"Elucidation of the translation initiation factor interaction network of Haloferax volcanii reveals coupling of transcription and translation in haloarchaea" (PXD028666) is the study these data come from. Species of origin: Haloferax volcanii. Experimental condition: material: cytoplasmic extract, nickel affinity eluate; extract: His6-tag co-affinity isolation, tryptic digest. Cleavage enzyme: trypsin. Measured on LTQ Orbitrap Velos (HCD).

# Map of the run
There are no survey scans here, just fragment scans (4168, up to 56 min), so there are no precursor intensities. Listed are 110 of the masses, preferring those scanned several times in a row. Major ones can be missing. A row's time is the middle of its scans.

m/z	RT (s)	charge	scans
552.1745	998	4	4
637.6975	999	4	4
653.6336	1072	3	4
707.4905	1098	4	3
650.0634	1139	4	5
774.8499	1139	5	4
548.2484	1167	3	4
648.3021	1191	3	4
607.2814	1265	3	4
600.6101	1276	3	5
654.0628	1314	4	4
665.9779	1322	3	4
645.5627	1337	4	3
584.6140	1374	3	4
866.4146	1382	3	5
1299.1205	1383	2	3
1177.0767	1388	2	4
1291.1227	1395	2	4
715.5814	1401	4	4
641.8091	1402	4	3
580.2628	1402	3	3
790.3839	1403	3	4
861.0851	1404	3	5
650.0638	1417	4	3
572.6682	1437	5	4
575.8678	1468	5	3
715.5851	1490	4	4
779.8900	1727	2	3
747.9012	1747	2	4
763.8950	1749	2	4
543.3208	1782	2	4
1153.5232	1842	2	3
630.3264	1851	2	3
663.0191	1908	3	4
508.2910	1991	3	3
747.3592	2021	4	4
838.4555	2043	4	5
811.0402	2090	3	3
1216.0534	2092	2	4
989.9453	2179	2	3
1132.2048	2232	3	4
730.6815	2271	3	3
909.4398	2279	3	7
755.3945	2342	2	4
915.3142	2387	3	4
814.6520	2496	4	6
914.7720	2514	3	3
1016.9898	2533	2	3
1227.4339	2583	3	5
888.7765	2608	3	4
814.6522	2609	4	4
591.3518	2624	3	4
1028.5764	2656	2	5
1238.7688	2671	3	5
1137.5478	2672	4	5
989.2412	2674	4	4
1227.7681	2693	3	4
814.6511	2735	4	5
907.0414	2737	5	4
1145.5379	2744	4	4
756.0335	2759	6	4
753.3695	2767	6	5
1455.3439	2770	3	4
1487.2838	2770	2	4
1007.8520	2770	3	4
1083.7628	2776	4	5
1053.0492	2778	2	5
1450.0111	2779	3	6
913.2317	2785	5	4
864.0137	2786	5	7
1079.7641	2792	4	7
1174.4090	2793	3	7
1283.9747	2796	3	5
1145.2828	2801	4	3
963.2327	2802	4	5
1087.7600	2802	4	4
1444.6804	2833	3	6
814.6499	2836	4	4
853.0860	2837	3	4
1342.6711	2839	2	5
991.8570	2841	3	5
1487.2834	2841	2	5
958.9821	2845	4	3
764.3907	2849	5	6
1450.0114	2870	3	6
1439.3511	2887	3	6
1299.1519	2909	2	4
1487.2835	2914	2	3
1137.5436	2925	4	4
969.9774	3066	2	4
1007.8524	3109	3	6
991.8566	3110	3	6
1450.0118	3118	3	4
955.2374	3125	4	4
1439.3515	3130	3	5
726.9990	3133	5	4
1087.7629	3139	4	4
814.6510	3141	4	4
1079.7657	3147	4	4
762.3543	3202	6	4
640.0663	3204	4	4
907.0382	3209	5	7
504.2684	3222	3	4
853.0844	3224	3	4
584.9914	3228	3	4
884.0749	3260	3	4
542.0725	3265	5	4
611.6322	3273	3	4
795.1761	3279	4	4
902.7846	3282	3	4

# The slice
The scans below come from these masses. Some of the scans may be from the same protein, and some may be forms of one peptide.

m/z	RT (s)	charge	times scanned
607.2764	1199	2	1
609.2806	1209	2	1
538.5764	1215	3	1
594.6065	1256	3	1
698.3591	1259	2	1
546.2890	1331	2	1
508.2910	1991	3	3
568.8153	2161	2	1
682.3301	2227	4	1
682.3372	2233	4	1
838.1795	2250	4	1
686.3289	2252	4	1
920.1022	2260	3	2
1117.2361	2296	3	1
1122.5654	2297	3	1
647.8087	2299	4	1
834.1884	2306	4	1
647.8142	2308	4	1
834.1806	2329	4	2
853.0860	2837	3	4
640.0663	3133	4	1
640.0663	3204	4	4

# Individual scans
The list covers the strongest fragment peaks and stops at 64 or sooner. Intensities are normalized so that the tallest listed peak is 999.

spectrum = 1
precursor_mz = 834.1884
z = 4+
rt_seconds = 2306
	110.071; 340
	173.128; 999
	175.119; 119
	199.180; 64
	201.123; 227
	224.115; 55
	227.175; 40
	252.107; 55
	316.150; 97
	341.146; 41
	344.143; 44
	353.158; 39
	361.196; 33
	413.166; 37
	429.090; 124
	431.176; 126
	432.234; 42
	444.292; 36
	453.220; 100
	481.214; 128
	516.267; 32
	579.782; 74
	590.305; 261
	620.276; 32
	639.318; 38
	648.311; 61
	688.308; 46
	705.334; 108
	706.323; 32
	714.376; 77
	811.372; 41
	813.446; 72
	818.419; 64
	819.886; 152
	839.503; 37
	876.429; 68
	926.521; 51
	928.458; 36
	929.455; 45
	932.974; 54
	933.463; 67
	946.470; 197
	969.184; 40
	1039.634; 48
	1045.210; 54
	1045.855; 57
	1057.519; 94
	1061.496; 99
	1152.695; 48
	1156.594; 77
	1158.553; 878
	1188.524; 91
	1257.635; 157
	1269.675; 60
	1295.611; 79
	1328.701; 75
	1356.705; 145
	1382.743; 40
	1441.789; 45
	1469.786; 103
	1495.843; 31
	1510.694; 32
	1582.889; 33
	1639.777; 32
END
Annotation:
* 175.12 = y1 +R
* 361.20 = y2 +W
* 432.23 = y3 +A
* 590.31 = y5 +SA
* 705.33 = y6 +D
* 818.42 = y7 +L
* 946.47 = y8 +Q
* 1061.50 = y9 +D
* 1158.55 = y10 +P
* 579.78 = y10++
* 1295.61 = y11 +H
* 648.31 = y11++
* 1510.69 = y13 +TN
* 819.89 = y15++ +GA
* 876.43 = y16++ +I
* 932.97 = y17++ +L
* 1045.21 = y28+++
* 201.12 = b2 +SI
* 316.15 = b3 +D
* 431.18 = b4 +D
* 1257.64 = b11
* 1356.71 = b12 +V
* 1469.79 = b13 +I
* 1582.89 = b14 +L
* 688.31 = y6-NH3
* 928.46 = y8-H2O
* 929.46 = y8-NH3
* 811.37 = y15-NH3++
* 413.17 = b4-H2O
* 173.13 = a2
* 1328.70 = a12
* 1441.79 = a13
* 199.18 = int LI-CO
* 224.12 = int NH-CO
* 227.18 = int LI
* 252.11 = int NH
* 341.15 = int PDQ
* 344.14 = int IDD
* 353.16 = int TNH
* 110.07 = H immonium
Likeliest peptide: SIDDISLIRDEVILIGATNHPDQLDSAAWR
Est. probability: 90%
Source protein: ATP-binding protein (JK351_12610, A0A8T5CEP5)

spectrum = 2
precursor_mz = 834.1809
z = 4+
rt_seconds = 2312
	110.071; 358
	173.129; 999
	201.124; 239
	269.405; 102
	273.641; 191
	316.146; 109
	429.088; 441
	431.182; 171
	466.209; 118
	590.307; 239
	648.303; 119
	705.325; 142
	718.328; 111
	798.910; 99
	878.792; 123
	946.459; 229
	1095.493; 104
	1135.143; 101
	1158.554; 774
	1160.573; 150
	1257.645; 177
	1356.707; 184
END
Same precursor as scan 1 and at about the same time. Shared peaks include that scan's b4, b11, b12, y5, y6, y8, y10 and y11++.
Annotation:
* 590.31 = y5
* 705.33 = y6 +D
* 946.46 = y8 +QL
* 1158.55 = y10 +PD
* 648.30 = y11++ +H
* 201.12 = b2 +SI
* 316.15 = b3 +D
* 431.18 = b4 +D
* 1257.65 = b11
* 1356.71 = b12 +V
* 173.13 = a2
* 110.07 = H immonium
Likeliest peptide: SIDDISLIRDEVILIGATNHPDQLDSAAWR
Est. probability: 90%
Source protein: ATP-binding protein (JK351_12610, A0A8T5CEP5)

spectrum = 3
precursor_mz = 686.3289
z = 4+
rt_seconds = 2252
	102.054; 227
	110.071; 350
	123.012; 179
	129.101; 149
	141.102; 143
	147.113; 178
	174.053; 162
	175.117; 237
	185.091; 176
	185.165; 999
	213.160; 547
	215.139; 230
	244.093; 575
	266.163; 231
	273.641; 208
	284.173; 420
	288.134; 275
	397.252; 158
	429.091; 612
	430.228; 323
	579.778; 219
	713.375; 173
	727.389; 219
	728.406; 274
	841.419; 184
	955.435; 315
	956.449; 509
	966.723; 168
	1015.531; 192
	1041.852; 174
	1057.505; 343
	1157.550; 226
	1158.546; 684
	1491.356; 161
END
Annotation:
* 147.11 = y1 +K
* 284.17 = y2 +H
* 397.25 = y3 +I
* 955.44 = y8
* 1157.55 = y10 +TT
* 1158.55 = y20++
* 129.10 = y1-H2O
* 266.16 = y2-H2O
* 141.10 = a2
* 102.05 = E immonium
* 110.07 = H immonium
Likeliest peptide: APEEIEM[+15.9949]TLDDLVLTTDQEGEIHK
Est. probability: 90%
Source protein: ATP-binding protein (JK351_12610, A0A8T5CEP5)

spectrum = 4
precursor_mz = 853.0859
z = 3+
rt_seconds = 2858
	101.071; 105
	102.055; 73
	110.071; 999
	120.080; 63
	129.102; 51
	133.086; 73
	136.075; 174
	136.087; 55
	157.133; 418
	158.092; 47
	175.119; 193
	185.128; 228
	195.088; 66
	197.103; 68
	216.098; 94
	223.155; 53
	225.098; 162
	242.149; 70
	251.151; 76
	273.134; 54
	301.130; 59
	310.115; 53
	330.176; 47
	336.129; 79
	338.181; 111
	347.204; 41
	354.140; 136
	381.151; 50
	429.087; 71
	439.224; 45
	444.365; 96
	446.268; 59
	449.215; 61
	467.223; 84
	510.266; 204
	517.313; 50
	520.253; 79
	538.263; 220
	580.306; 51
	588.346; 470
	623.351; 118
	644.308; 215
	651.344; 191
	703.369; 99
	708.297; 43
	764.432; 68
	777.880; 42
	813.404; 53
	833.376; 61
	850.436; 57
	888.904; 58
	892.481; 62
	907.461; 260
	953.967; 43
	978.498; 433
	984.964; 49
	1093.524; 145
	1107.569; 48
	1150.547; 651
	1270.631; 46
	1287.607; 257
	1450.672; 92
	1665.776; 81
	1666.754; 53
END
Annotation:
* 175.12 = y1 +R
* 347.20 = y3 +TA
* 446.27 = y4 +V
* 517.31 = y5 +A
* 588.35 = y6 +A
* 703.37 = y7 +D
* 850.44 = y8 +F
* 907.46 = y9 +G
* 978.50 = y10 +A
* 1093.52 = y11 +D
* 1150.55 = y12 +G
* 1287.61 = y13 +H
* 644.31 = y13++
* 1450.67 = y14 +Y
* 1665.78 = y16 +SQ
* 833.38 = y16++
* 953.97 = y18++ +LQ
* 185.13 = b2 +AL
* 538.26 = b5 +ESH
* 651.34 = b6 +L
* 764.43 = b7 +L
* 892.48 = b8 +Q
* 1107.57 = b10 +SQ
* 1270.63 = b11 +Y
* 158.09 = y1-NH3
* 330.18 = y3-NH3
* 888.90 = y17-NH3++
* 520.25 = b5-H2O
* 157.13 = a2
* 510.27 = a5
* 623.35 = a6
* 195.09 = int HG
* 197.10 = int SH-CO
* 216.10 = int QS
* 223.16 = int HL-CO
* 225.10 = int SH
* 242.15 = int LQ
* 251.15 = int HL
* 273.13 = int YH-CO
* 301.13 = int YH
* 310.12 = int HGD
* 336.13 = int ESH-H2O
* 338.18 = int SHL
* 354.14 = int ESH
* 381.15 = int HGDA
* 467.22 = int LESH
* 101.07 = Q immonium
* 102.06 = E immonium
* 110.07 = H immonium
* 120.08 = F immonium
* 136.08 = Y immonium
Likeliest peptide: ALESHLLQSQYHGDAGFDAAVTAR
Est. probability: 99%
Source protein: DUF8103 domain-containing protein (JK351_12105, A0A8T5CES9)

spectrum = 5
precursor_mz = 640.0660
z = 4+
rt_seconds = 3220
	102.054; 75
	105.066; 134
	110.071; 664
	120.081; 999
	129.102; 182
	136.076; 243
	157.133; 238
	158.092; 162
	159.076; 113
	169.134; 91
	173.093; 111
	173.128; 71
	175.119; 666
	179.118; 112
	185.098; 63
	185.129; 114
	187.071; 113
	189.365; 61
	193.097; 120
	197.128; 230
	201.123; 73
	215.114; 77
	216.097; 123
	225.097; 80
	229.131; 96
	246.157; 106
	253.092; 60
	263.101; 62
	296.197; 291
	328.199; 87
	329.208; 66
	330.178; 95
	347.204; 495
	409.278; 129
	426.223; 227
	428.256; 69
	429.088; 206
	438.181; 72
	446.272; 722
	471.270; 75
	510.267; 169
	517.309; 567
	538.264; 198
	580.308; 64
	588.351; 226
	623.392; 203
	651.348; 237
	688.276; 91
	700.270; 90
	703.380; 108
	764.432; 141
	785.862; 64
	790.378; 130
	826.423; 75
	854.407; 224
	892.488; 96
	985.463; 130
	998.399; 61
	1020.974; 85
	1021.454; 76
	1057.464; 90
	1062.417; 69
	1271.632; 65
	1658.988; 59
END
The same neutral mass as scan 4, at another charge, but 6 min later. Recurring here: that scan's b7, b8, y1, y3, y4, y5, y6 and y7.
Annotation:
* 175.12 = y1 +R
* 246.16 = y2 +A
* 347.20 = y3 +T
* 446.27 = y4 +V
* 517.31 = y5 +A
* 588.35 = y6 +A
* 703.38 = y7 +D
* 185.13 = b2 +AL
* 538.26 = b5 +ESH
* 651.35 = b6 +L
* 764.43 = b7 +L
* 892.49 = b8 +Q
* 790.38 = b14++
* 854.41 = b16++ +AG
* 985.46 = b18++ +FD
* 1020.97 = b19++ +A
* 158.09 = y1-NH3
* 229.13 = y2-NH3
* 330.18 = y3-NH3
* 428.26 = y4-H2O
* 157.13 = a2
* 510.27 = a5
* 159.08 = int DA-CO
* 173.09 = int TA
* 173.13 = int VT-CO
* 187.07 = int DA
* 201.12 = int VT
* 216.10 = int QS
* 225.10 = int SH
* 263.10 = int FD
* 102.05 = E immonium
* 110.07 = H immonium
* 120.08 = F immonium
* 136.08 = Y immonium
Likeliest peptide: ALESHLLQSQYHGDAGFDAAVTAR
Est. probability: 99%
Source protein: DUF8103 domain-containing protein (JK351_12105, A0A8T5CES9)

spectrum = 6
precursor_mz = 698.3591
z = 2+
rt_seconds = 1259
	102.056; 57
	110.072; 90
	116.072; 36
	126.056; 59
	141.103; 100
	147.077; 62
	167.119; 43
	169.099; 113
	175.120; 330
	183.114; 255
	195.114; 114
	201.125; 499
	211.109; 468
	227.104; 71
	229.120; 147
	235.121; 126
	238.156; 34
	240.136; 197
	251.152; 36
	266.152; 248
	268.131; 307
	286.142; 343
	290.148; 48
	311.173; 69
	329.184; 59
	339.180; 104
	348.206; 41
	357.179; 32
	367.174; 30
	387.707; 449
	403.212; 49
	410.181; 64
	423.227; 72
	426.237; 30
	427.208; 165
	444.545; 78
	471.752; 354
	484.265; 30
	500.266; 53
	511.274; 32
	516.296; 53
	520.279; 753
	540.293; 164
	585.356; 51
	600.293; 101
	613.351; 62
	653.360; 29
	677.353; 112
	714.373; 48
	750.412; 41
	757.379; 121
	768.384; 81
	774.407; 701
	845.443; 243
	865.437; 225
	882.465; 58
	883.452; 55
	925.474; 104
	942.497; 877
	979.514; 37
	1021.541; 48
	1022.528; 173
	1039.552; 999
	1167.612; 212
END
Annotation:
* 175.12 = y1 +R
* 290.15 = y2 +D
* 427.21 = y3 +H
* 540.29 = y4 +L
* 677.35 = y5 +H
* 774.41 = y6 +P
* 387.71 = y6++
* 845.44 = y7 +A
* 423.23 = y7++
* 942.50 = y8 +P
* 471.75 = y8++
* 1039.55 = y9 +P
* 520.28 = y9++
* 1167.61 = y11 +GA
* 229.12 = b2 +EV
* 286.14 = b3 +G
* 357.18 = b4 +A
* 410.18 = y3-NH3
* 757.38 = y6-NH3
* 925.47 = y8-NH3
* 1021.54 = y9-H2O
* 1022.53 = y9-NH3
* 511.27 = y9-H2O++
* 211.11 = b2-H2O
* 268.13 = b3-H2O
* 102.06 = a1
* 201.13 = a2
* 329.18 = a4
* 141.10 = int AP-CO
* 167.12 = int PP-CO
* 169.10 = int AP
* 195.11 = int PP
* 235.12 = int PH
* 251.15 = int HL
* 266.15 = int APP
* 348.21 = int PHL
* 403.21 = int PAPH
* 500.27 = int PPAPH
* 516.30 = int PAPHL
* 600.29 = int PHLHD
* 613.35 = int PPAPHL
* 653.36 = int PAPHLH
* 110.07 = H immonium
Likeliest peptide: EVGAPPAPHLHDR
Est. probability: 99%
Source protein: Alpha/beta hydrolase family protein (JK351_09940, A0A8T5C0D8)

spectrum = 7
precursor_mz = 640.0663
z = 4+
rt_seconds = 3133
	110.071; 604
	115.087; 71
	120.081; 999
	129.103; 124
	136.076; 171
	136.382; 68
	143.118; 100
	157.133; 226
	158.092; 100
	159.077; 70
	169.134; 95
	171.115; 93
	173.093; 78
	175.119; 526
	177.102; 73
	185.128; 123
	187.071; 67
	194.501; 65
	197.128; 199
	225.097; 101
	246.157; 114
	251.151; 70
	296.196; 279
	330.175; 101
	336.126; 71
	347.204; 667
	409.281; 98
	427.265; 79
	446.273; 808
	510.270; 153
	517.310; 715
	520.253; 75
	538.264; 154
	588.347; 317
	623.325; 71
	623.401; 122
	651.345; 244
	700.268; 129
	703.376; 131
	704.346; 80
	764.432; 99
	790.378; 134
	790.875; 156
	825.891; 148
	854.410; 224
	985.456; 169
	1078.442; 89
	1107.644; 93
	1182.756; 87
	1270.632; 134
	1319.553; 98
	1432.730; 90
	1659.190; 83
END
Same neutral mass as scan 4, at another charge, but 5 min later. Recurring here: scan 4's b6, b7, y1, y3, y4, y5, y6 and y7.
Annotation:
* 175.12 = y1 +R
* 246.16 = y2 +A
* 347.20 = y3 +T
* 446.27 = y4 +V
* 517.31 = y5 +A
* 588.35 = y6 +A
* 703.38 = y7 +D
* 185.13 = b2 +AL
* 538.26 = b5 +ESH
* 651.35 = b6 +L
* 764.43 = b7 +L
* 790.38 = b14++
* 825.89 = b15++ +A
* 854.41 = b16++ +G
* 985.46 = b18++ +FD
* 158.09 = y1-NH3
* 330.18 = y3-NH3
* 520.25 = b5-H2O
* 157.13 = a2
* 510.27 = a5
* 159.08 = int DA-CO
* 173.09 = int TA
* 187.07 = int DA
* 225.10 = int SH
* 251.15 = int HL
* 110.07 = H immonium
* 120.08 = F immonium
* 136.08 = Y immonium
* 790.88 = b14++ isotope
Likeliest peptide: ALESHLLQSQYHGDAGFDAAVTAR
Est. probability: 99%
Source protein: DUF8103 domain-containing protein (JK351_12105, A0A8T5CES9)

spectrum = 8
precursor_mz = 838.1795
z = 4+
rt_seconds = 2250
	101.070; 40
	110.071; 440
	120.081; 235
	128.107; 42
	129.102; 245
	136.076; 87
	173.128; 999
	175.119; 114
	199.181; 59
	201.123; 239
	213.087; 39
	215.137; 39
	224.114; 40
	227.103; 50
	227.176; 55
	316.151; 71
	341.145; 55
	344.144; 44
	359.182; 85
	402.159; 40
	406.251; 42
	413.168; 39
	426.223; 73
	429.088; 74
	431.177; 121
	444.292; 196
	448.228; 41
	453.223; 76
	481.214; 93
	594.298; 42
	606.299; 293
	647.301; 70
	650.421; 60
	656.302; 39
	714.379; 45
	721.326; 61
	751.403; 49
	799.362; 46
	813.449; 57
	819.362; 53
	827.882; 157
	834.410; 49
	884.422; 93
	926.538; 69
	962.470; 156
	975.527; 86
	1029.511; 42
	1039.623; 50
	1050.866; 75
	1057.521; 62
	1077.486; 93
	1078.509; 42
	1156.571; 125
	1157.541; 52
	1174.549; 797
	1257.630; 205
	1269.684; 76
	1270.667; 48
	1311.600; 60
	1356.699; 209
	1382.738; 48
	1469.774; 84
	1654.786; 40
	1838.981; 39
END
Relative to scan 1, the neutral mass is about 15.96 Da heavier. The peaks in common include scan 1's b2, b3, b4, b11, b12, b13 and y1. Moved by the same mass, divided by the ion's charge: scan 1's y11 to 1311.60, y11++ to 656.30, y15++ to 827.88, y16++ to 884.42.
Annotation:
* 175.12 = y1 +R
* 448.23 = y3 +AW[+15.9949]
* 606.30 = y5 +SA
* 721.33 = y6 +D
* 834.41 = y7 +L
* 962.47 = y8 +Q
* 1077.49 = y9 +D
* 1174.55 = y10 +P
* 1311.60 = y11 +H
* 656.30 = y11++
* 827.88 = y15++
* 884.42 = y16++ +I
* 201.12 = b2 +SI
* 316.15 = b3 +D
* 431.18 = b4 +D
* 1257.63 = b11
* 1356.70 = b12 +V
* 1469.77 = b13 +I
* 359.18 = y2-H2O
* 647.30 = y11-H2O++
* 819.36 = y15-NH3++
* 413.17 = b4-H2O
* 173.13 = a2
* 199.18 = int LI-CO
* 213.09 = int PD
* 227.18 = int LI
* 341.15 = int PDQ
* 344.14 = int IDD
* 101.07 = Q immonium
* 110.07 = H immonium
Likeliest peptide: SIDDISLIRDEVILIGATNHPDQLDSAAW[+15.9949]R
Est. probability: 75%
Source protein: ATP-binding protein (JK351_12610, A0A8T5CEP5), if the peptide is right

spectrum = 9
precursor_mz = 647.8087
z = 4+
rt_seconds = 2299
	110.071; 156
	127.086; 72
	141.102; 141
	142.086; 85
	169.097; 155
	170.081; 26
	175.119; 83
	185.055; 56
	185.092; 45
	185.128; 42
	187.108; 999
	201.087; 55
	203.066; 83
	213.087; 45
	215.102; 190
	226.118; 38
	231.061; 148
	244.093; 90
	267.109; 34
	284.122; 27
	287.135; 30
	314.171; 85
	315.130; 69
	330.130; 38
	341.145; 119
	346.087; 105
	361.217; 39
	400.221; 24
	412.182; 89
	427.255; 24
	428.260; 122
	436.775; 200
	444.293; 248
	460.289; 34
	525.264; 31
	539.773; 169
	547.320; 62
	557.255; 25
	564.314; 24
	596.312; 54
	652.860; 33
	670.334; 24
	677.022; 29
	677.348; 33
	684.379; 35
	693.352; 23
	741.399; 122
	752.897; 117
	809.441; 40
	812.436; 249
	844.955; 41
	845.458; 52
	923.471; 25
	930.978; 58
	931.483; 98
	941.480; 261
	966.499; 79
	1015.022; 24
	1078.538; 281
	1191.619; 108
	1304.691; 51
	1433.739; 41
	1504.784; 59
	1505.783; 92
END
Annotation:
* 175.12 = y1 +R
* 361.22 = y3 +SV
* 460.29 = y4 +V
* 547.32 = y5 +S
* 684.38 = y6 +H
* 741.40 = y7 +G
* 812.44 = y8 +A
* 941.48 = y9 +E
* 1078.54 = y10 +H
* 539.77 = y10++
* 1191.62 = y11 +L
* 596.31 = y11++
* 1304.69 = y12 +L
* 652.86 = y12++
* 1433.74 = y13 +E
* 1504.78 = y14 +A
* 752.90 = y14++
* 809.44 = y15++ +I
* 844.96 = y16++ +A
* 930.98 = y18++ +GD
* 966.50 = y19++ +A
* 1015.02 = y20++ +P
* 677.02 = y20+++
* 215.10 = b2 +DV
* 330.13 = b3 +D
* 923.47 = y9-H2O
* 187.11 = a2
* 141.10 = int PA-CO
* 169.10 = int PA
* 185.09 = int DP-CO
* 185.13 = int AI
* 201.09 = int AE
* 203.07 = int DD-CO
* 213.09 = int DP
* 226.12 = int PAG
* 231.06 = int DD
* 244.09 = int AGD
* 267.11 = int HE
* 284.12 = int DPA
* 314.17 = int IAE
* 315.13 = int AGDA
* 341.15 = int DPAG
* 346.09 = int DDD
* 412.18 = int PAGDA
* 427.26 = int IAEL
* 525.26 = int PAGDAI
* 110.07 = H immonium
* 845.46 = y16++ isotope
* 931.48 = y18++ isotope
* 1505.78 = y14 isotope
Likeliest peptide: DVDDDPAGDAIAELLHEAGHSVSVR
Est. probability: 99%
Source protein: Molybdenum cofactor biosynthesis protein (JK351_04385, A0A8T5CVB5)

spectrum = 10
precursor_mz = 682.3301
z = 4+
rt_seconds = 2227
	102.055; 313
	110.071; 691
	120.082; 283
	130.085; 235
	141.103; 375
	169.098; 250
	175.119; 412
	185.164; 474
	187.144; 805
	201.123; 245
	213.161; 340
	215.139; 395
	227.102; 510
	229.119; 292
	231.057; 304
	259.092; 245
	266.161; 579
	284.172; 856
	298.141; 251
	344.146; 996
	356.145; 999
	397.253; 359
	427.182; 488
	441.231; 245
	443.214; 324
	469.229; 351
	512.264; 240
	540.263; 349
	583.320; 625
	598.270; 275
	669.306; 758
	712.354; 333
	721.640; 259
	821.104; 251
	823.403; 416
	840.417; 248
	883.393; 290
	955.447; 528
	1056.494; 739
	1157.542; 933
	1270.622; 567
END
Relative to scan 3, this peptide measures about 16.00 Da lighter. The peaks in common include scan 3's y2, y3, y8 and y10.
Annotation:
* 284.17 = y2 +HK
* 397.25 = y3 +I
* 583.32 = y5 +GE
* 712.35 = y6 +E
* 840.42 = y7 +Q
* 955.45 = y8 +D
* 1056.49 = y9 +T
* 1157.54 = y10 +T
* 1270.62 = y11 +L
* 169.10 = b2 +AP
* 298.14 = b3 +E
* 427.18 = b4 +E
* 540.26 = b5 +I
* 669.31 = b6 +E
* 130.09 = y1-NH3
* 266.16 = y2-H2O
* 823.40 = y7-NH3
* 469.23 = y8-H2O++
* 883.39 = b8-H2O
* 141.10 = a2
* 185.16 = int LV-CO
* 187.14 = int TL-CO
* 201.12 = int LD-CO
* 213.16 = int LV
* 215.14 = int TL
* 227.10 = int PE
* 229.12 = int LD
* 259.09 = int EE
* 344.15 = int LDD
* 356.15 = int PEE
* 443.21 = int DDLV
* 598.27 = int PEEIE
* 102.06 = E immonium
* 110.07 = H immonium
Likeliest peptide: APEEIEMTLDDLVLTTDQEGEIHK
Est. probability: 99%
Source protein: ATP-binding protein (JK351_12610, A0A8T5CEP5)

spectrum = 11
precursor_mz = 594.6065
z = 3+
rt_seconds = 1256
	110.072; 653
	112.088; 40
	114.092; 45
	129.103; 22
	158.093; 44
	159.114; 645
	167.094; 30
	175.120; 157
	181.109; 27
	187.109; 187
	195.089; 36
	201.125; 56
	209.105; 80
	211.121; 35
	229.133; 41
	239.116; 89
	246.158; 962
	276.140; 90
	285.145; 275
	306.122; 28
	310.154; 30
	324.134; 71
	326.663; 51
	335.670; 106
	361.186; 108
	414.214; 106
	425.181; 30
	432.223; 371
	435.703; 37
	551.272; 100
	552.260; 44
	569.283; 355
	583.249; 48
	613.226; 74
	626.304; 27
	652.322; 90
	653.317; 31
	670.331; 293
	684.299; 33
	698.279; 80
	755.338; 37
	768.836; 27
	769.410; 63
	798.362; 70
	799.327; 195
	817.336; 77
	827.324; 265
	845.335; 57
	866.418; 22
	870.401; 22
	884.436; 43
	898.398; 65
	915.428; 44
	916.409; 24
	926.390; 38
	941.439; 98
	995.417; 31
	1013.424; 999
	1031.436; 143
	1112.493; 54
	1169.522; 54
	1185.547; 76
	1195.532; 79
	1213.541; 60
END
Annotation: none made
Likeliest peptide: no reliable match

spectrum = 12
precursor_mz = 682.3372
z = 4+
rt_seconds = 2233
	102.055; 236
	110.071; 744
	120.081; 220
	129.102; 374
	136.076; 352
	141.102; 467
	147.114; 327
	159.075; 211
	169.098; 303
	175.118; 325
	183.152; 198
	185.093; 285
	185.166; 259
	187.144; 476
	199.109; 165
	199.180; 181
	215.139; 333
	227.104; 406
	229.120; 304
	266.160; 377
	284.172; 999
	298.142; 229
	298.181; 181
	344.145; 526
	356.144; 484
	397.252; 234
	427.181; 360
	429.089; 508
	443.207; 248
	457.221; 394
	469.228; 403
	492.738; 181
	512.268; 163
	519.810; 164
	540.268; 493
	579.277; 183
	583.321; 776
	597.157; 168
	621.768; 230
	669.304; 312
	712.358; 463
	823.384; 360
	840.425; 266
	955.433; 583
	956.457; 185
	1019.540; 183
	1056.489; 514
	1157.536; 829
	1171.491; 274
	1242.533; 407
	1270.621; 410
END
The same precursor as scan 10 and at about the same time. The peaks in common include scan 10's y3, y5, y6, y7, y8, y9, y10 and y11.
Annotation:
* 147.11 = y1 +K
* 284.17 = y2 +H
* 397.25 = y3 +I
* 583.32 = y5 +GE
* 712.36 = y6 +E
* 840.43 = y7 +Q
* 955.43 = y8 +D
* 1056.49 = y9 +T
* 1157.54 = y10 +T
* 579.28 = y10++
* 1270.62 = y11 +L
* 169.10 = b2 +AP
* 298.14 = b3 +E
* 427.18 = b4 +E
* 540.27 = b5 +I
* 669.30 = b6 +E
* 129.10 = y1-H2O
* 266.16 = y2-H2O
* 823.38 = y7-NH3
* 469.23 = y8-H2O++
* 141.10 = a2
* 512.27 = a5
* 187.14 = int TL-CO
* 199.11 = int PE-CO
* 215.14 = int TL
* 227.10 = int PE
* 229.12 = int LD
* 344.15 = int LDD
* 356.14 = int PEE
* 102.06 = E immonium
* 110.07 = H immonium
Likeliest peptide: APEEIEMTLDDLVLTTDQEGEIHK
Est. probability: 90%
Source protein: ATP-binding protein (JK351_12610, A0A8T5CEP5)

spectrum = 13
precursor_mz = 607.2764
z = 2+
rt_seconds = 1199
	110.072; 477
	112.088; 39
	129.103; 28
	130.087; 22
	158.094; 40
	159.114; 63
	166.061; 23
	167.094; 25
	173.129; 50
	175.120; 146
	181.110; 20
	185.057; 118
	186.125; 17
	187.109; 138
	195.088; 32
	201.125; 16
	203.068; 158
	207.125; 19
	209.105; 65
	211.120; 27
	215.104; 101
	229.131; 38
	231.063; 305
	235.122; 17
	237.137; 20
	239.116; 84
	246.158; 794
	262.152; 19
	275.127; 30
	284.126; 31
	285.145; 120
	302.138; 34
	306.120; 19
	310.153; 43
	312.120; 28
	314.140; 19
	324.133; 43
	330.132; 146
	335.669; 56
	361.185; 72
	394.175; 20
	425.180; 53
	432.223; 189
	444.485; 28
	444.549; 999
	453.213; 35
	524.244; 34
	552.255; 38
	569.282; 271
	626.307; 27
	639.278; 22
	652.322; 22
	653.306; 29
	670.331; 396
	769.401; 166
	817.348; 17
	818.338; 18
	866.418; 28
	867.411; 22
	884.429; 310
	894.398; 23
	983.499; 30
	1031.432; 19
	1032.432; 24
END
Annotation:
* 175.12 = y1 +R
* 246.16 = y2 +A
* 361.19 = y3 +D
* 432.22 = y4 +A
* 569.28 = y5 +H
* 285.15 = y5++
* 670.33 = y6 +T
* 335.67 = y6++
* 769.40 = y7 +V
* 884.43 = y8 +D
* 983.50 = y9 +V
* 231.06 = b2 +DD
* 330.13 = b3 +V
* 158.09 = y1-NH3
* 229.13 = y2-NH3
* 552.26 = y5-NH3
* 652.32 = y6-H2O
* 653.31 = y6-NH3
* 866.42 = y8-H2O
* 312.12 = b3-H2O
* 203.07 = a2
* 302.14 = a3
* 173.13 = int VT-CO
* 181.11 = int HA-CO
* 187.11 = int DV-CO
* 201.13 = int VT
* 209.11 = int HA
* 211.12 = int TH-CO
* 215.10 = int DV
* 239.12 = int TH
* 310.15 = int THA
* 324.13 = int HAD
* 425.18 = int THAD
* 453.21 = int DVTH
* 110.07 = H immonium
* 112.09 = R-NH3 immonium
Likeliest peptide: DDVDVTHADAR
Est. probability: 99%
Source protein: ATP-binding protein (JK351_12610, A0A8T5CEP5)

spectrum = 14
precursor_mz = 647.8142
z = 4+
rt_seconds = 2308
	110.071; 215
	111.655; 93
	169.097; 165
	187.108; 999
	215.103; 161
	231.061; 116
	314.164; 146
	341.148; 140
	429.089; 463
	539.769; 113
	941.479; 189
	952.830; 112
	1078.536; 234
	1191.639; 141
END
The same precursor as scan 9 and at about the same time. Shared peaks include scan 9's b2, y9, y10, y10++ and y11.
Annotation:
* 941.48 = y9
* 1078.54 = y10 +H
* 539.77 = y10++
* 1191.64 = y11 +L
* 215.10 = b2 +DV
* 187.11 = a2
* 169.10 = int PA
* 231.06 = int DD
* 110.07 = H immonium
Likeliest peptide: DVDDDPAGDAIAELLHEAGHSVSVR
Est. probability: 60%
Source protein: Molybdenum cofactor biosynthesis protein (JK351_04385, A0A8T5CVB5), if the peptide is right

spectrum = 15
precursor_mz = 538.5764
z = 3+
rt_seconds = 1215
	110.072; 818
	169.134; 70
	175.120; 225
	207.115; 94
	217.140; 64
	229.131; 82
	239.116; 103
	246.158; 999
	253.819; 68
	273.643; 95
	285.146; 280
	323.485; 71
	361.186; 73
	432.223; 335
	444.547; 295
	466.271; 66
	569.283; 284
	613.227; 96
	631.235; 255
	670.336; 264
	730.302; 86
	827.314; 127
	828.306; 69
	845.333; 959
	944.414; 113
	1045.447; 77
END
Relative to scan 13, this peptide measures about 400.17 Da heavier. Recurring here: that scan's y1, y2, y3, y4, y5, y5++ and y6. Moved by the same mass: that scan's b2 to 631.24 (b5 here), b3 to 730.30 (b6 here).
Annotation:
* 175.12 = y1 +R
* 246.16 = y2 +A
* 361.19 = y3 +D
* 432.22 = y4 +A
* 569.28 = y5 +H
* 285.15 = y5++
* 670.34 = y6 +T
* 631.24 = b5
* 730.30 = b6 +V
* 845.33 = b7 +D
* 1045.45 = b9 +VT
* 229.13 = y2-NH3
* 613.23 = b5-H2O
* 827.31 = b7-H2O
* 828.31 = b7-NH3
* 239.12 = int TH
* 110.07 = H immonium
Likeliest peptide: EDRDDVDVTHADAR
Est. probability: 99%
Source protein: ATP-binding protein (JK351_12610, A0A8T5CEP5)

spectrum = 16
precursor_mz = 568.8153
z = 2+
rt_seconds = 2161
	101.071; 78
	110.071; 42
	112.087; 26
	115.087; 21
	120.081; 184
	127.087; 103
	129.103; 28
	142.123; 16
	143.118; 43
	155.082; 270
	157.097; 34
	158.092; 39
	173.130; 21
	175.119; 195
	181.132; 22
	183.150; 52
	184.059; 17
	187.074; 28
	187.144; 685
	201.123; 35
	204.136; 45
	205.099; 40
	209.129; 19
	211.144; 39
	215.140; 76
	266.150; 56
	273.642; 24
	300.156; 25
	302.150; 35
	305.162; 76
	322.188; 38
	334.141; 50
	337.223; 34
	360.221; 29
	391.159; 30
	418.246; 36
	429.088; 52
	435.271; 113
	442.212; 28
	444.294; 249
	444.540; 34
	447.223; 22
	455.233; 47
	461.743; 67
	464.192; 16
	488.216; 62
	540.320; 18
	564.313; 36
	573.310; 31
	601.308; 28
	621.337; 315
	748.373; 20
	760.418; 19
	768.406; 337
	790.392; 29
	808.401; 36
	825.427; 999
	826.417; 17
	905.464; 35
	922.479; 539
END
Annotation:
* 175.12 = y1 +R
* 322.19 = y2 +F
* 435.27 = y3 +L
* 564.31 = y4 +E
* 621.34 = y5 +G
* 768.41 = y6 +F
* 825.43 = y7 +G
* 922.48 = y8 +P
* 461.74 = y8++
* 215.14 = b2 +TL
* 158.09 = y1-NH3
* 305.16 = y2-NH3
* 418.25 = y3-NH3
* 808.40 = y7-NH3
* 187.14 = a2
* 127.09 = int PG-CO
* 155.08 = int PG
* 183.15 = int LP-CO
* 205.10 = int GF
* 211.14 = int LP
* 300.16 = int GEL
* 302.15 = int PGF
* 334.14 = int FGE
* 391.16 = int GFGE
* 447.22 = int FGEL
* 488.22 = int PGFGE
* 112.09 = R-NH3 immonium
* 120.08 = F immonium
Likeliest peptide: TLPGFGELFR
Est. probability: 90%
Source protein: Molybdenum cofactor biosynthesis protein (JK351_04385, A0A8T5CVB5)

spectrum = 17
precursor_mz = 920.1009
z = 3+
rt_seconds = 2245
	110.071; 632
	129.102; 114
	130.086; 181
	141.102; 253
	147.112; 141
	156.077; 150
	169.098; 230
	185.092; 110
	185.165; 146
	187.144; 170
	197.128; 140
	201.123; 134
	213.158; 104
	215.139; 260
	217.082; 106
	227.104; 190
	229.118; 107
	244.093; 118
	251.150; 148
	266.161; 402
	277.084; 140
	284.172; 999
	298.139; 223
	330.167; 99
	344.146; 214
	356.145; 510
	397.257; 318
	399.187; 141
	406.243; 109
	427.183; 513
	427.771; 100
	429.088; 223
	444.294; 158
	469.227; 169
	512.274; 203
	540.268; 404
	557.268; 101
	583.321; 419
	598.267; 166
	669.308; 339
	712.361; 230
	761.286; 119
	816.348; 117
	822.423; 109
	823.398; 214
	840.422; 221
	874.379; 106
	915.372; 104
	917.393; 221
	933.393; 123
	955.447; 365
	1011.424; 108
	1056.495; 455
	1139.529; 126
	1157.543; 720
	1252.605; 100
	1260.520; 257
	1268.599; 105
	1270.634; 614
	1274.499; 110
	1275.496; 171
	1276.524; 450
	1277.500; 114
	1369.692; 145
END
Relative to scan 12, this peptide measures about 31.96 Da heavier. Recurring here: that scan's y3, y5, y6, y7, y8, y9, y10 and y11.
Annotation:
* 147.11 = y1 +K
* 284.17 = y2 +H
* 397.26 = y3 +I
* 583.32 = y5 +GE
* 712.36 = y6 +E
* 840.42 = y7 +Q
* 955.45 = y8 +D
* 1056.50 = y9 +T
* 1157.54 = y10 +T
* 1270.63 = y11 +L
* 1369.69 = y12 +V
* 169.10 = b2 +AP
* 298.14 = b3 +E
* 427.18 = b4 +E
* 540.27 = b5 +I
* 669.31 = b6 +E
* 933.39 = b8 +M[+31.9898]T
* 1276.52 = b11 +LDD
* 129.10 = y1-H2O
* 130.09 = y1-NH3
* 266.16 = y2-H2O
* 823.40 = y7-NH3
* 469.23 = y8-H2O++
* 1139.53 = y10-H2O
* 1252.61 = y11-H2O
* 915.37 = b8-H2O
* 141.10 = a2
* 399.19 = a4
* 512.27 = a5
* 185.17 = int LV-CO
* 187.14 = int TL-CO
* 197.13 = int TL-H2O
* 201.12 = int LD-CO
* 213.16 = int LV
* 215.14 = int TL
* 217.08 = int TD
* 227.10 = int PE
* 229.12 = int LD
* 244.09 = int DQ
* 251.15 = int IH
* 330.17 = int TLD
* 344.15 = int LDD
* 356.15 = int PEE
* 110.07 = H immonium
Likeliest peptide: APEEIEM[+31.9898]TLDDLVLTTDQEGEIHK
Est. probability: 85%
Source protein: ATP-binding protein (JK351_12610, A0A8T5CEP5)

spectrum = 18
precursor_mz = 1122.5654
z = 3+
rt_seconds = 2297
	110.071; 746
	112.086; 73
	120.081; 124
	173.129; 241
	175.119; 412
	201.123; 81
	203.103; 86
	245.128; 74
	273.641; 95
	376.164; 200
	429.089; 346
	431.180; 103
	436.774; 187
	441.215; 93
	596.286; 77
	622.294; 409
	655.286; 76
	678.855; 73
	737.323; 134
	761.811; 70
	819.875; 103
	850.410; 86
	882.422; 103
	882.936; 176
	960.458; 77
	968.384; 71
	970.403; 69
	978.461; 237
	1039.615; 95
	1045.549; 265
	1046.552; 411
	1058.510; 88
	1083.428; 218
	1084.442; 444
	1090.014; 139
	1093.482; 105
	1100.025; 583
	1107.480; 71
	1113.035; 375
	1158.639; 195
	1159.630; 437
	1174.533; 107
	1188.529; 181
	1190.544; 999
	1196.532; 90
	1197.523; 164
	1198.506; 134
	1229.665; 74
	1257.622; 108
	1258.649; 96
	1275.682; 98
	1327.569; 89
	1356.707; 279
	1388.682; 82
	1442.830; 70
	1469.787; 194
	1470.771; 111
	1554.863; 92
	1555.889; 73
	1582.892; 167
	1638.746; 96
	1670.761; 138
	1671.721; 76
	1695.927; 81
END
Annotation:
* 175.12 = y1 +R
* 622.29 = y5
* 737.32 = y6 +D
* 850.41 = y7 +L
* 978.46 = y8 +Q
* 1093.48 = y9 +D
* 1190.54 = y10 +P
* 1670.76 = y15
* 201.12 = b2 +SI
* 431.18 = b4 +DD
* 1257.62 = b11
* 1356.71 = b12 +V
* 678.86 = b12++
* 1469.79 = b13 +I
* 1582.89 = b14 +L
* 1695.93 = b15 +I
* 1258.65 = b23++
* 376.16 = y2-NH3
* 960.46 = y8-H2O
* 173.13 = a2
* 110.07 = H immonium
* 112.09 = R-NH3 immonium
Likeliest peptide: SIDDISLIRDEVILIGATNHPDQLDSAAW[+31.9898]R
Est. probability: 40%
Source protein: ATP-binding protein (JK351_12610, A0A8T5CEP5), if the peptide is right

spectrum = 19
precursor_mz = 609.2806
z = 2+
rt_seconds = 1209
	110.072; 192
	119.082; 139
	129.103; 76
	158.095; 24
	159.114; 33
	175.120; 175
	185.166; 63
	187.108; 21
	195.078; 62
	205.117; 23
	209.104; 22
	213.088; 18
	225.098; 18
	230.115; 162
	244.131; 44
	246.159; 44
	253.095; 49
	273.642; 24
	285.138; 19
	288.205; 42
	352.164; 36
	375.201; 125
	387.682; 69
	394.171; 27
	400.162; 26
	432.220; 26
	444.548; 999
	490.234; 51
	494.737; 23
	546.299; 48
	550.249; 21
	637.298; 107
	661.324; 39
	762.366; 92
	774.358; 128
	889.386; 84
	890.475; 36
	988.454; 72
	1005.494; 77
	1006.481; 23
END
Annotation:
* 175.12 = y1 +R
* 375.20 = y3 +AE
* 490.23 = y4 +D
* 637.30 = y5 +F
* 774.36 = y6 +H
* 387.68 = y6++
* 889.39 = y7 +D
* 988.45 = y8 +V
* 230.12 = b2 +TQ
* 158.10 = y1-NH3
* 550.25 = y9-NH3++
* 213.09 = b2-NH3
* 352.16 = int VDH
* 400.16 = int DHF
* 110.07 = H immonium
Likeliest peptide: TQVDHFDAER
Est. probability: 99%
Source protein: FAD-binding protein (FQA18_06945, A0A6C0UQB8)

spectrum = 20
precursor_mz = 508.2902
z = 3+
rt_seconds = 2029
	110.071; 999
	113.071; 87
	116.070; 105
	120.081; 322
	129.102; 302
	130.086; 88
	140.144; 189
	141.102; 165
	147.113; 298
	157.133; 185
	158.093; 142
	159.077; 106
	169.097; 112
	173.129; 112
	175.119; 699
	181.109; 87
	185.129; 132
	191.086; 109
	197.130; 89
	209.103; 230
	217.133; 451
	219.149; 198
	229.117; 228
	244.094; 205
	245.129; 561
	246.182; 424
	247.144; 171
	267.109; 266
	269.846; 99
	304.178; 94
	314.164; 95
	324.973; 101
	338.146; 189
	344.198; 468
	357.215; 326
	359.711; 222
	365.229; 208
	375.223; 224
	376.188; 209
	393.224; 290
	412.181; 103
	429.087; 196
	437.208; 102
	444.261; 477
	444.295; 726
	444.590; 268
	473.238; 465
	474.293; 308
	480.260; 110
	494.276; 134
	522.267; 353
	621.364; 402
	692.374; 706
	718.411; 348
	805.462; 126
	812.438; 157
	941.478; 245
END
Annotation:
* 147.11 = y1 +K
* 246.18 = y2 +V
* 375.22 = y3 +E
* 474.29 = y4 +V
* 621.36 = y5 +F
* 718.41 = y6 +P
* 359.71 = y6++
* 185.13 = b2 +AL
* 393.22 = b4 +AH
* 522.27 = b5 +E
* 692.37 = b7 +LG
* 805.46 = b8 +L
* 129.10 = y1-H2O
* 130.09 = y1-NH3
* 357.22 = y3-H2O
* 157.13 = a2
* 365.23 = a4
* 494.28 = a5
* 338.15 = int AHE
* 344.20 = int PFV
* 376.19 = int FVE
* 473.24 = int PFVE
* 110.07 = H immonium
* 120.08 = F immonium
Likeliest peptide: ALAHELGLPFVEVK
Est. probability: 99%
Source protein: ATP-binding protein (JK351_12610, A0A8T5CEP5)

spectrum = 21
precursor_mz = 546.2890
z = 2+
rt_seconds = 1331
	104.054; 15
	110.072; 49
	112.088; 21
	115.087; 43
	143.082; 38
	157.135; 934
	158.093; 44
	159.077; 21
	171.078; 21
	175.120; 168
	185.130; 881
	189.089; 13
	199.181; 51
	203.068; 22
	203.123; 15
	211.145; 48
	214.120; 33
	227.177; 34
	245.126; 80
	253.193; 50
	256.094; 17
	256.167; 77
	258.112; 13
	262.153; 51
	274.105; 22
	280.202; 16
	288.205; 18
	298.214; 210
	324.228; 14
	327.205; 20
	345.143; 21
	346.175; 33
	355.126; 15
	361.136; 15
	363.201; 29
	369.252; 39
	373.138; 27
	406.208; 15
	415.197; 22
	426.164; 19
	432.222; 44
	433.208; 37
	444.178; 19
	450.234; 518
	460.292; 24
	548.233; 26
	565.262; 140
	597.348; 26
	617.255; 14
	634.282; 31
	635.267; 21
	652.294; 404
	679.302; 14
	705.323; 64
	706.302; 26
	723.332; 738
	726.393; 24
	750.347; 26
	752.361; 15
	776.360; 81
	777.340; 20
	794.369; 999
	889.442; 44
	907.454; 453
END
Annotation:
* 175.12 = y1 +R
* 262.15 = y2 +S
* 363.20 = y3 +T
* 450.23 = y4 +S
* 565.26 = y5 +D
* 652.29 = y6 +S
* 723.33 = y7 +A
* 794.37 = y8 +A
* 907.45 = y9 +L
* 185.13 = b2 +AL
* 298.21 = b3 +L
* 369.25 = b4 +A
* 158.09 = y1-NH3
* 245.13 = y2-NH3
* 346.18 = y3-NH3
* 432.22 = y4-H2O
* 433.21 = y4-NH3
* 548.23 = y5-NH3
* 634.28 = y6-H2O
* 635.27 = y6-NH3
* 705.32 = y7-H2O
* 706.30 = y7-NH3
* 776.36 = y8-H2O
* 777.34 = y8-NH3
* 889.44 = y9-H2O
* 280.20 = b3-H2O
* 157.14 = a2
* 115.09 = int AA-CO
* 143.08 = int AA
* 159.08 = int AS
* 171.08 = int ST-H2O
* 189.09 = int ST
* 199.18 = int LL-CO
* 203.07 = int SD
* 227.18 = int LL
* 256.09 = int ASD-H2O
* 256.17 = int LAA
* 274.11 = int ASD
* 345.14 = int AASD
* 361.14 = int ASDS
* 112.09 = R-NH3 immonium
Likeliest peptide: ALLAASDSTSR
Est. probability: 99%
Source protein: DUF8103 domain-containing protein (JK351_12105, A0A8T5CES9)

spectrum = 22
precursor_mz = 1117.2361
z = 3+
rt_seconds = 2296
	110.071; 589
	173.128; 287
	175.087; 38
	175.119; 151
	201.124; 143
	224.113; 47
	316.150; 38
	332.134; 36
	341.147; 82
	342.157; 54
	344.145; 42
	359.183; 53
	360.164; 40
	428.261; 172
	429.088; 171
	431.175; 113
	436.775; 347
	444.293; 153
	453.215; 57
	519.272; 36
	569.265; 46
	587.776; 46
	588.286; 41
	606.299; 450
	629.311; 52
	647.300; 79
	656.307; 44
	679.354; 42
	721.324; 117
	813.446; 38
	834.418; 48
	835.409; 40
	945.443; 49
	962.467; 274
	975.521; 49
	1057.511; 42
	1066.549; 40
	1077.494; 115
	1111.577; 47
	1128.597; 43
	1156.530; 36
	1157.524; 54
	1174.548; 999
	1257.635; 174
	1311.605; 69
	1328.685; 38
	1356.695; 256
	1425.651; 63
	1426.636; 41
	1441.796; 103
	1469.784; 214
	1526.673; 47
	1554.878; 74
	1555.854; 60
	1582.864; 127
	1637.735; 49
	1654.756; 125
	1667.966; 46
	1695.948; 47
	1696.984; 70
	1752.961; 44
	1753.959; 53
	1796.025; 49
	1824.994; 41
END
Relative to scan 1, this peptide measures about 15.96 Da heavier. The peaks in common include that scan's b2, b3, b4, b11, b12, b13, b14 and y1. Moved by the same mass, divided by the ion's charge: scan 1's y10++ to 587.78, y11++ to 656.31.
Annotation:
* 175.12 = y1 +R
* 519.27 = y4 +AAW[+15.9949]
* 606.30 = y5 +S
* 721.32 = y6 +D
* 834.42 = y7 +L
* 962.47 = y8 +Q
* 1077.49 = y9 +D
* 1174.55 = y10 +P
* 587.78 = y10++
* 1311.61 = y11 +H
* 656.31 = y11++
* 1425.65 = y12 +N
* 1654.76 = y15 +GAT
* 201.12 = b2 +SI
* 316.15 = b3 +D
* 431.18 = b4 +D
* 1128.60 = b10
* 1257.64 = b11 +E
* 629.31 = b11++
* 1356.70 = b12 +V
* 1469.78 = b13 +I
* 1582.86 = b14 +L
* 1695.95 = b15 +I
* 1752.96 = b16 +G
* 359.18 = y2-H2O
* 360.16 = y2-NH3
* 588.29 = y5-H2O
* 945.44 = y8-NH3
* 1156.53 = y10-H2O
* 1157.52 = y10-NH3
* 647.30 = y11-H2O++
* 1637.74 = y15-NH3
* 173.13 = a2
* 1441.80 = a13
* 1554.88 = a14
* 341.15 = int PDQ
* 344.15 = int IDD
* 110.07 = H immonium
* 1753.96 = b16 isotope
Likeliest peptide: SIDDISLIRDEVILIGATNHPDQLDSAAW[+15.9949]R
Est. probability: 75%
Source protein: ATP-binding protein (JK351_12610, A0A8T5CEP5), if the peptide is right

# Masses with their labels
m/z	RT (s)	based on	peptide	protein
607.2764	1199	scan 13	DDVDVTHADAR	ATP-binding protein (A0A8T5CEP5)
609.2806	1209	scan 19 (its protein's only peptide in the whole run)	TQVDHFDAER	FAD-binding protein (A0A6C0UQB8) (rests on one peptide)
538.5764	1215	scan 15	EDRDDVDVTHADAR	ATP-binding protein (A0A8T5CEP5)
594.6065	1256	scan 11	unlabelled	-
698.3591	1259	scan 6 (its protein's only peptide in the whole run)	EVGAPPAPHLHDR	Alpha/beta hydrolase family protein (A0A8T5C0D8) (rests on one peptide)
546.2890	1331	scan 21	ALLAASDSTSR	DUF8103 domain-containing protein (A0A8T5CES9)
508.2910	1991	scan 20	ALAHELGLPFVEVK	ATP-binding protein (A0A8T5CEP5)
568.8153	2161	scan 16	TLPGFGELFR	Molybdenum cofactor biosynthesis protein (A0A8T5CVB5)
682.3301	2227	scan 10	APEEIEMTLDDLVLTTDQEGEIHK	ATP-binding protein (A0A8T5CEP5)
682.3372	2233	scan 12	APEEIEMTLDDLVLTTDQEGEIHK	ATP-binding protein (A0A8T5CEP5)
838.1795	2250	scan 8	SIDDISLIRDEVILIGATNHPDQLDSAAW[+15.9949]R (uncertain)	ATP-binding protein (A0A8T5CEP5), if the peptide is right
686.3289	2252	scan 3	APEEIEM[+15.9949]TLDDLVLTTDQEGEIHK	ATP-binding protein (A0A8T5CEP5)
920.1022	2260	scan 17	APEEIEM[+31.9898]TLDDLVLTTDQEGEIHK	ATP-binding protein (A0A8T5CEP5)
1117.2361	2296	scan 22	SIDDISLIRDEVILIGATNHPDQLDSAAW[+15.9949]R (uncertain)	ATP-binding protein (A0A8T5CEP5), if the peptide is right
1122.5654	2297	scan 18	SIDDISLIRDEVILIGATNHPDQLDSAAW[+31.9898]R (only a guess)	ATP-binding protein (A0A8T5CEP5), if the peptide is right
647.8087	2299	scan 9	DVDDDPAGDAIAELLHEAGHSVSVR	Molybdenum cofactor biosynthesis protein (A0A8T5CVB5)
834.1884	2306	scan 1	SIDDISLIRDEVILIGATNHPDQLDSAAWR	ATP-binding protein (A0A8T5CEP5)
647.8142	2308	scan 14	DVDDDPAGDAIAELLHEAGHSVSVR (uncertain)	Molybdenum cofactor biosynthesis protein (A0A8T5CVB5), if the peptide is right
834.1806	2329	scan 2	SIDDISLIRDEVILIGATNHPDQLDSAAWR	ATP-binding protein (A0A8T5CEP5)
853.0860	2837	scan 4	ALESHLLQSQYHGDAGFDAAVTAR	DUF8103 domain-containing protein (A0A8T5CES9)
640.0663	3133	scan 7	ALESHLLQSQYHGDAGFDAAVTAR	DUF8103 domain-containing protein (A0A8T5CES9)
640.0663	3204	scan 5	ALESHLLQSQYHGDAGFDAAVTAR	DUF8103 domain-containing protein (A0A8T5CES9)

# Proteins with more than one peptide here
- Scans 1, 2, 3, 10, 12, 13, 15, 17 and 20: 5 peptides of ATP-binding protein (JK351_12610, A0A8T5CEP5). These scans cover residues 126-139, 176-199, 237-250 and 311-340 of its 474 residues. Scans 8, 18 and 22 may belong here too.
- Scans 4, 5, 7 and 21: 2 peptides of DUF8103 domain-containing protein (JK351_12105, A0A8T5CES9). These scans cover residues 29-63 of its 89 residues.
- Scans 9 and 16: 2 peptides of Molybdenum cofactor biosynthesis protein (JK351_04385, A0A8T5CVB5). These scans cover residues 50-74 and 125-134 of its 194 residues. Scan 14 may belong here too.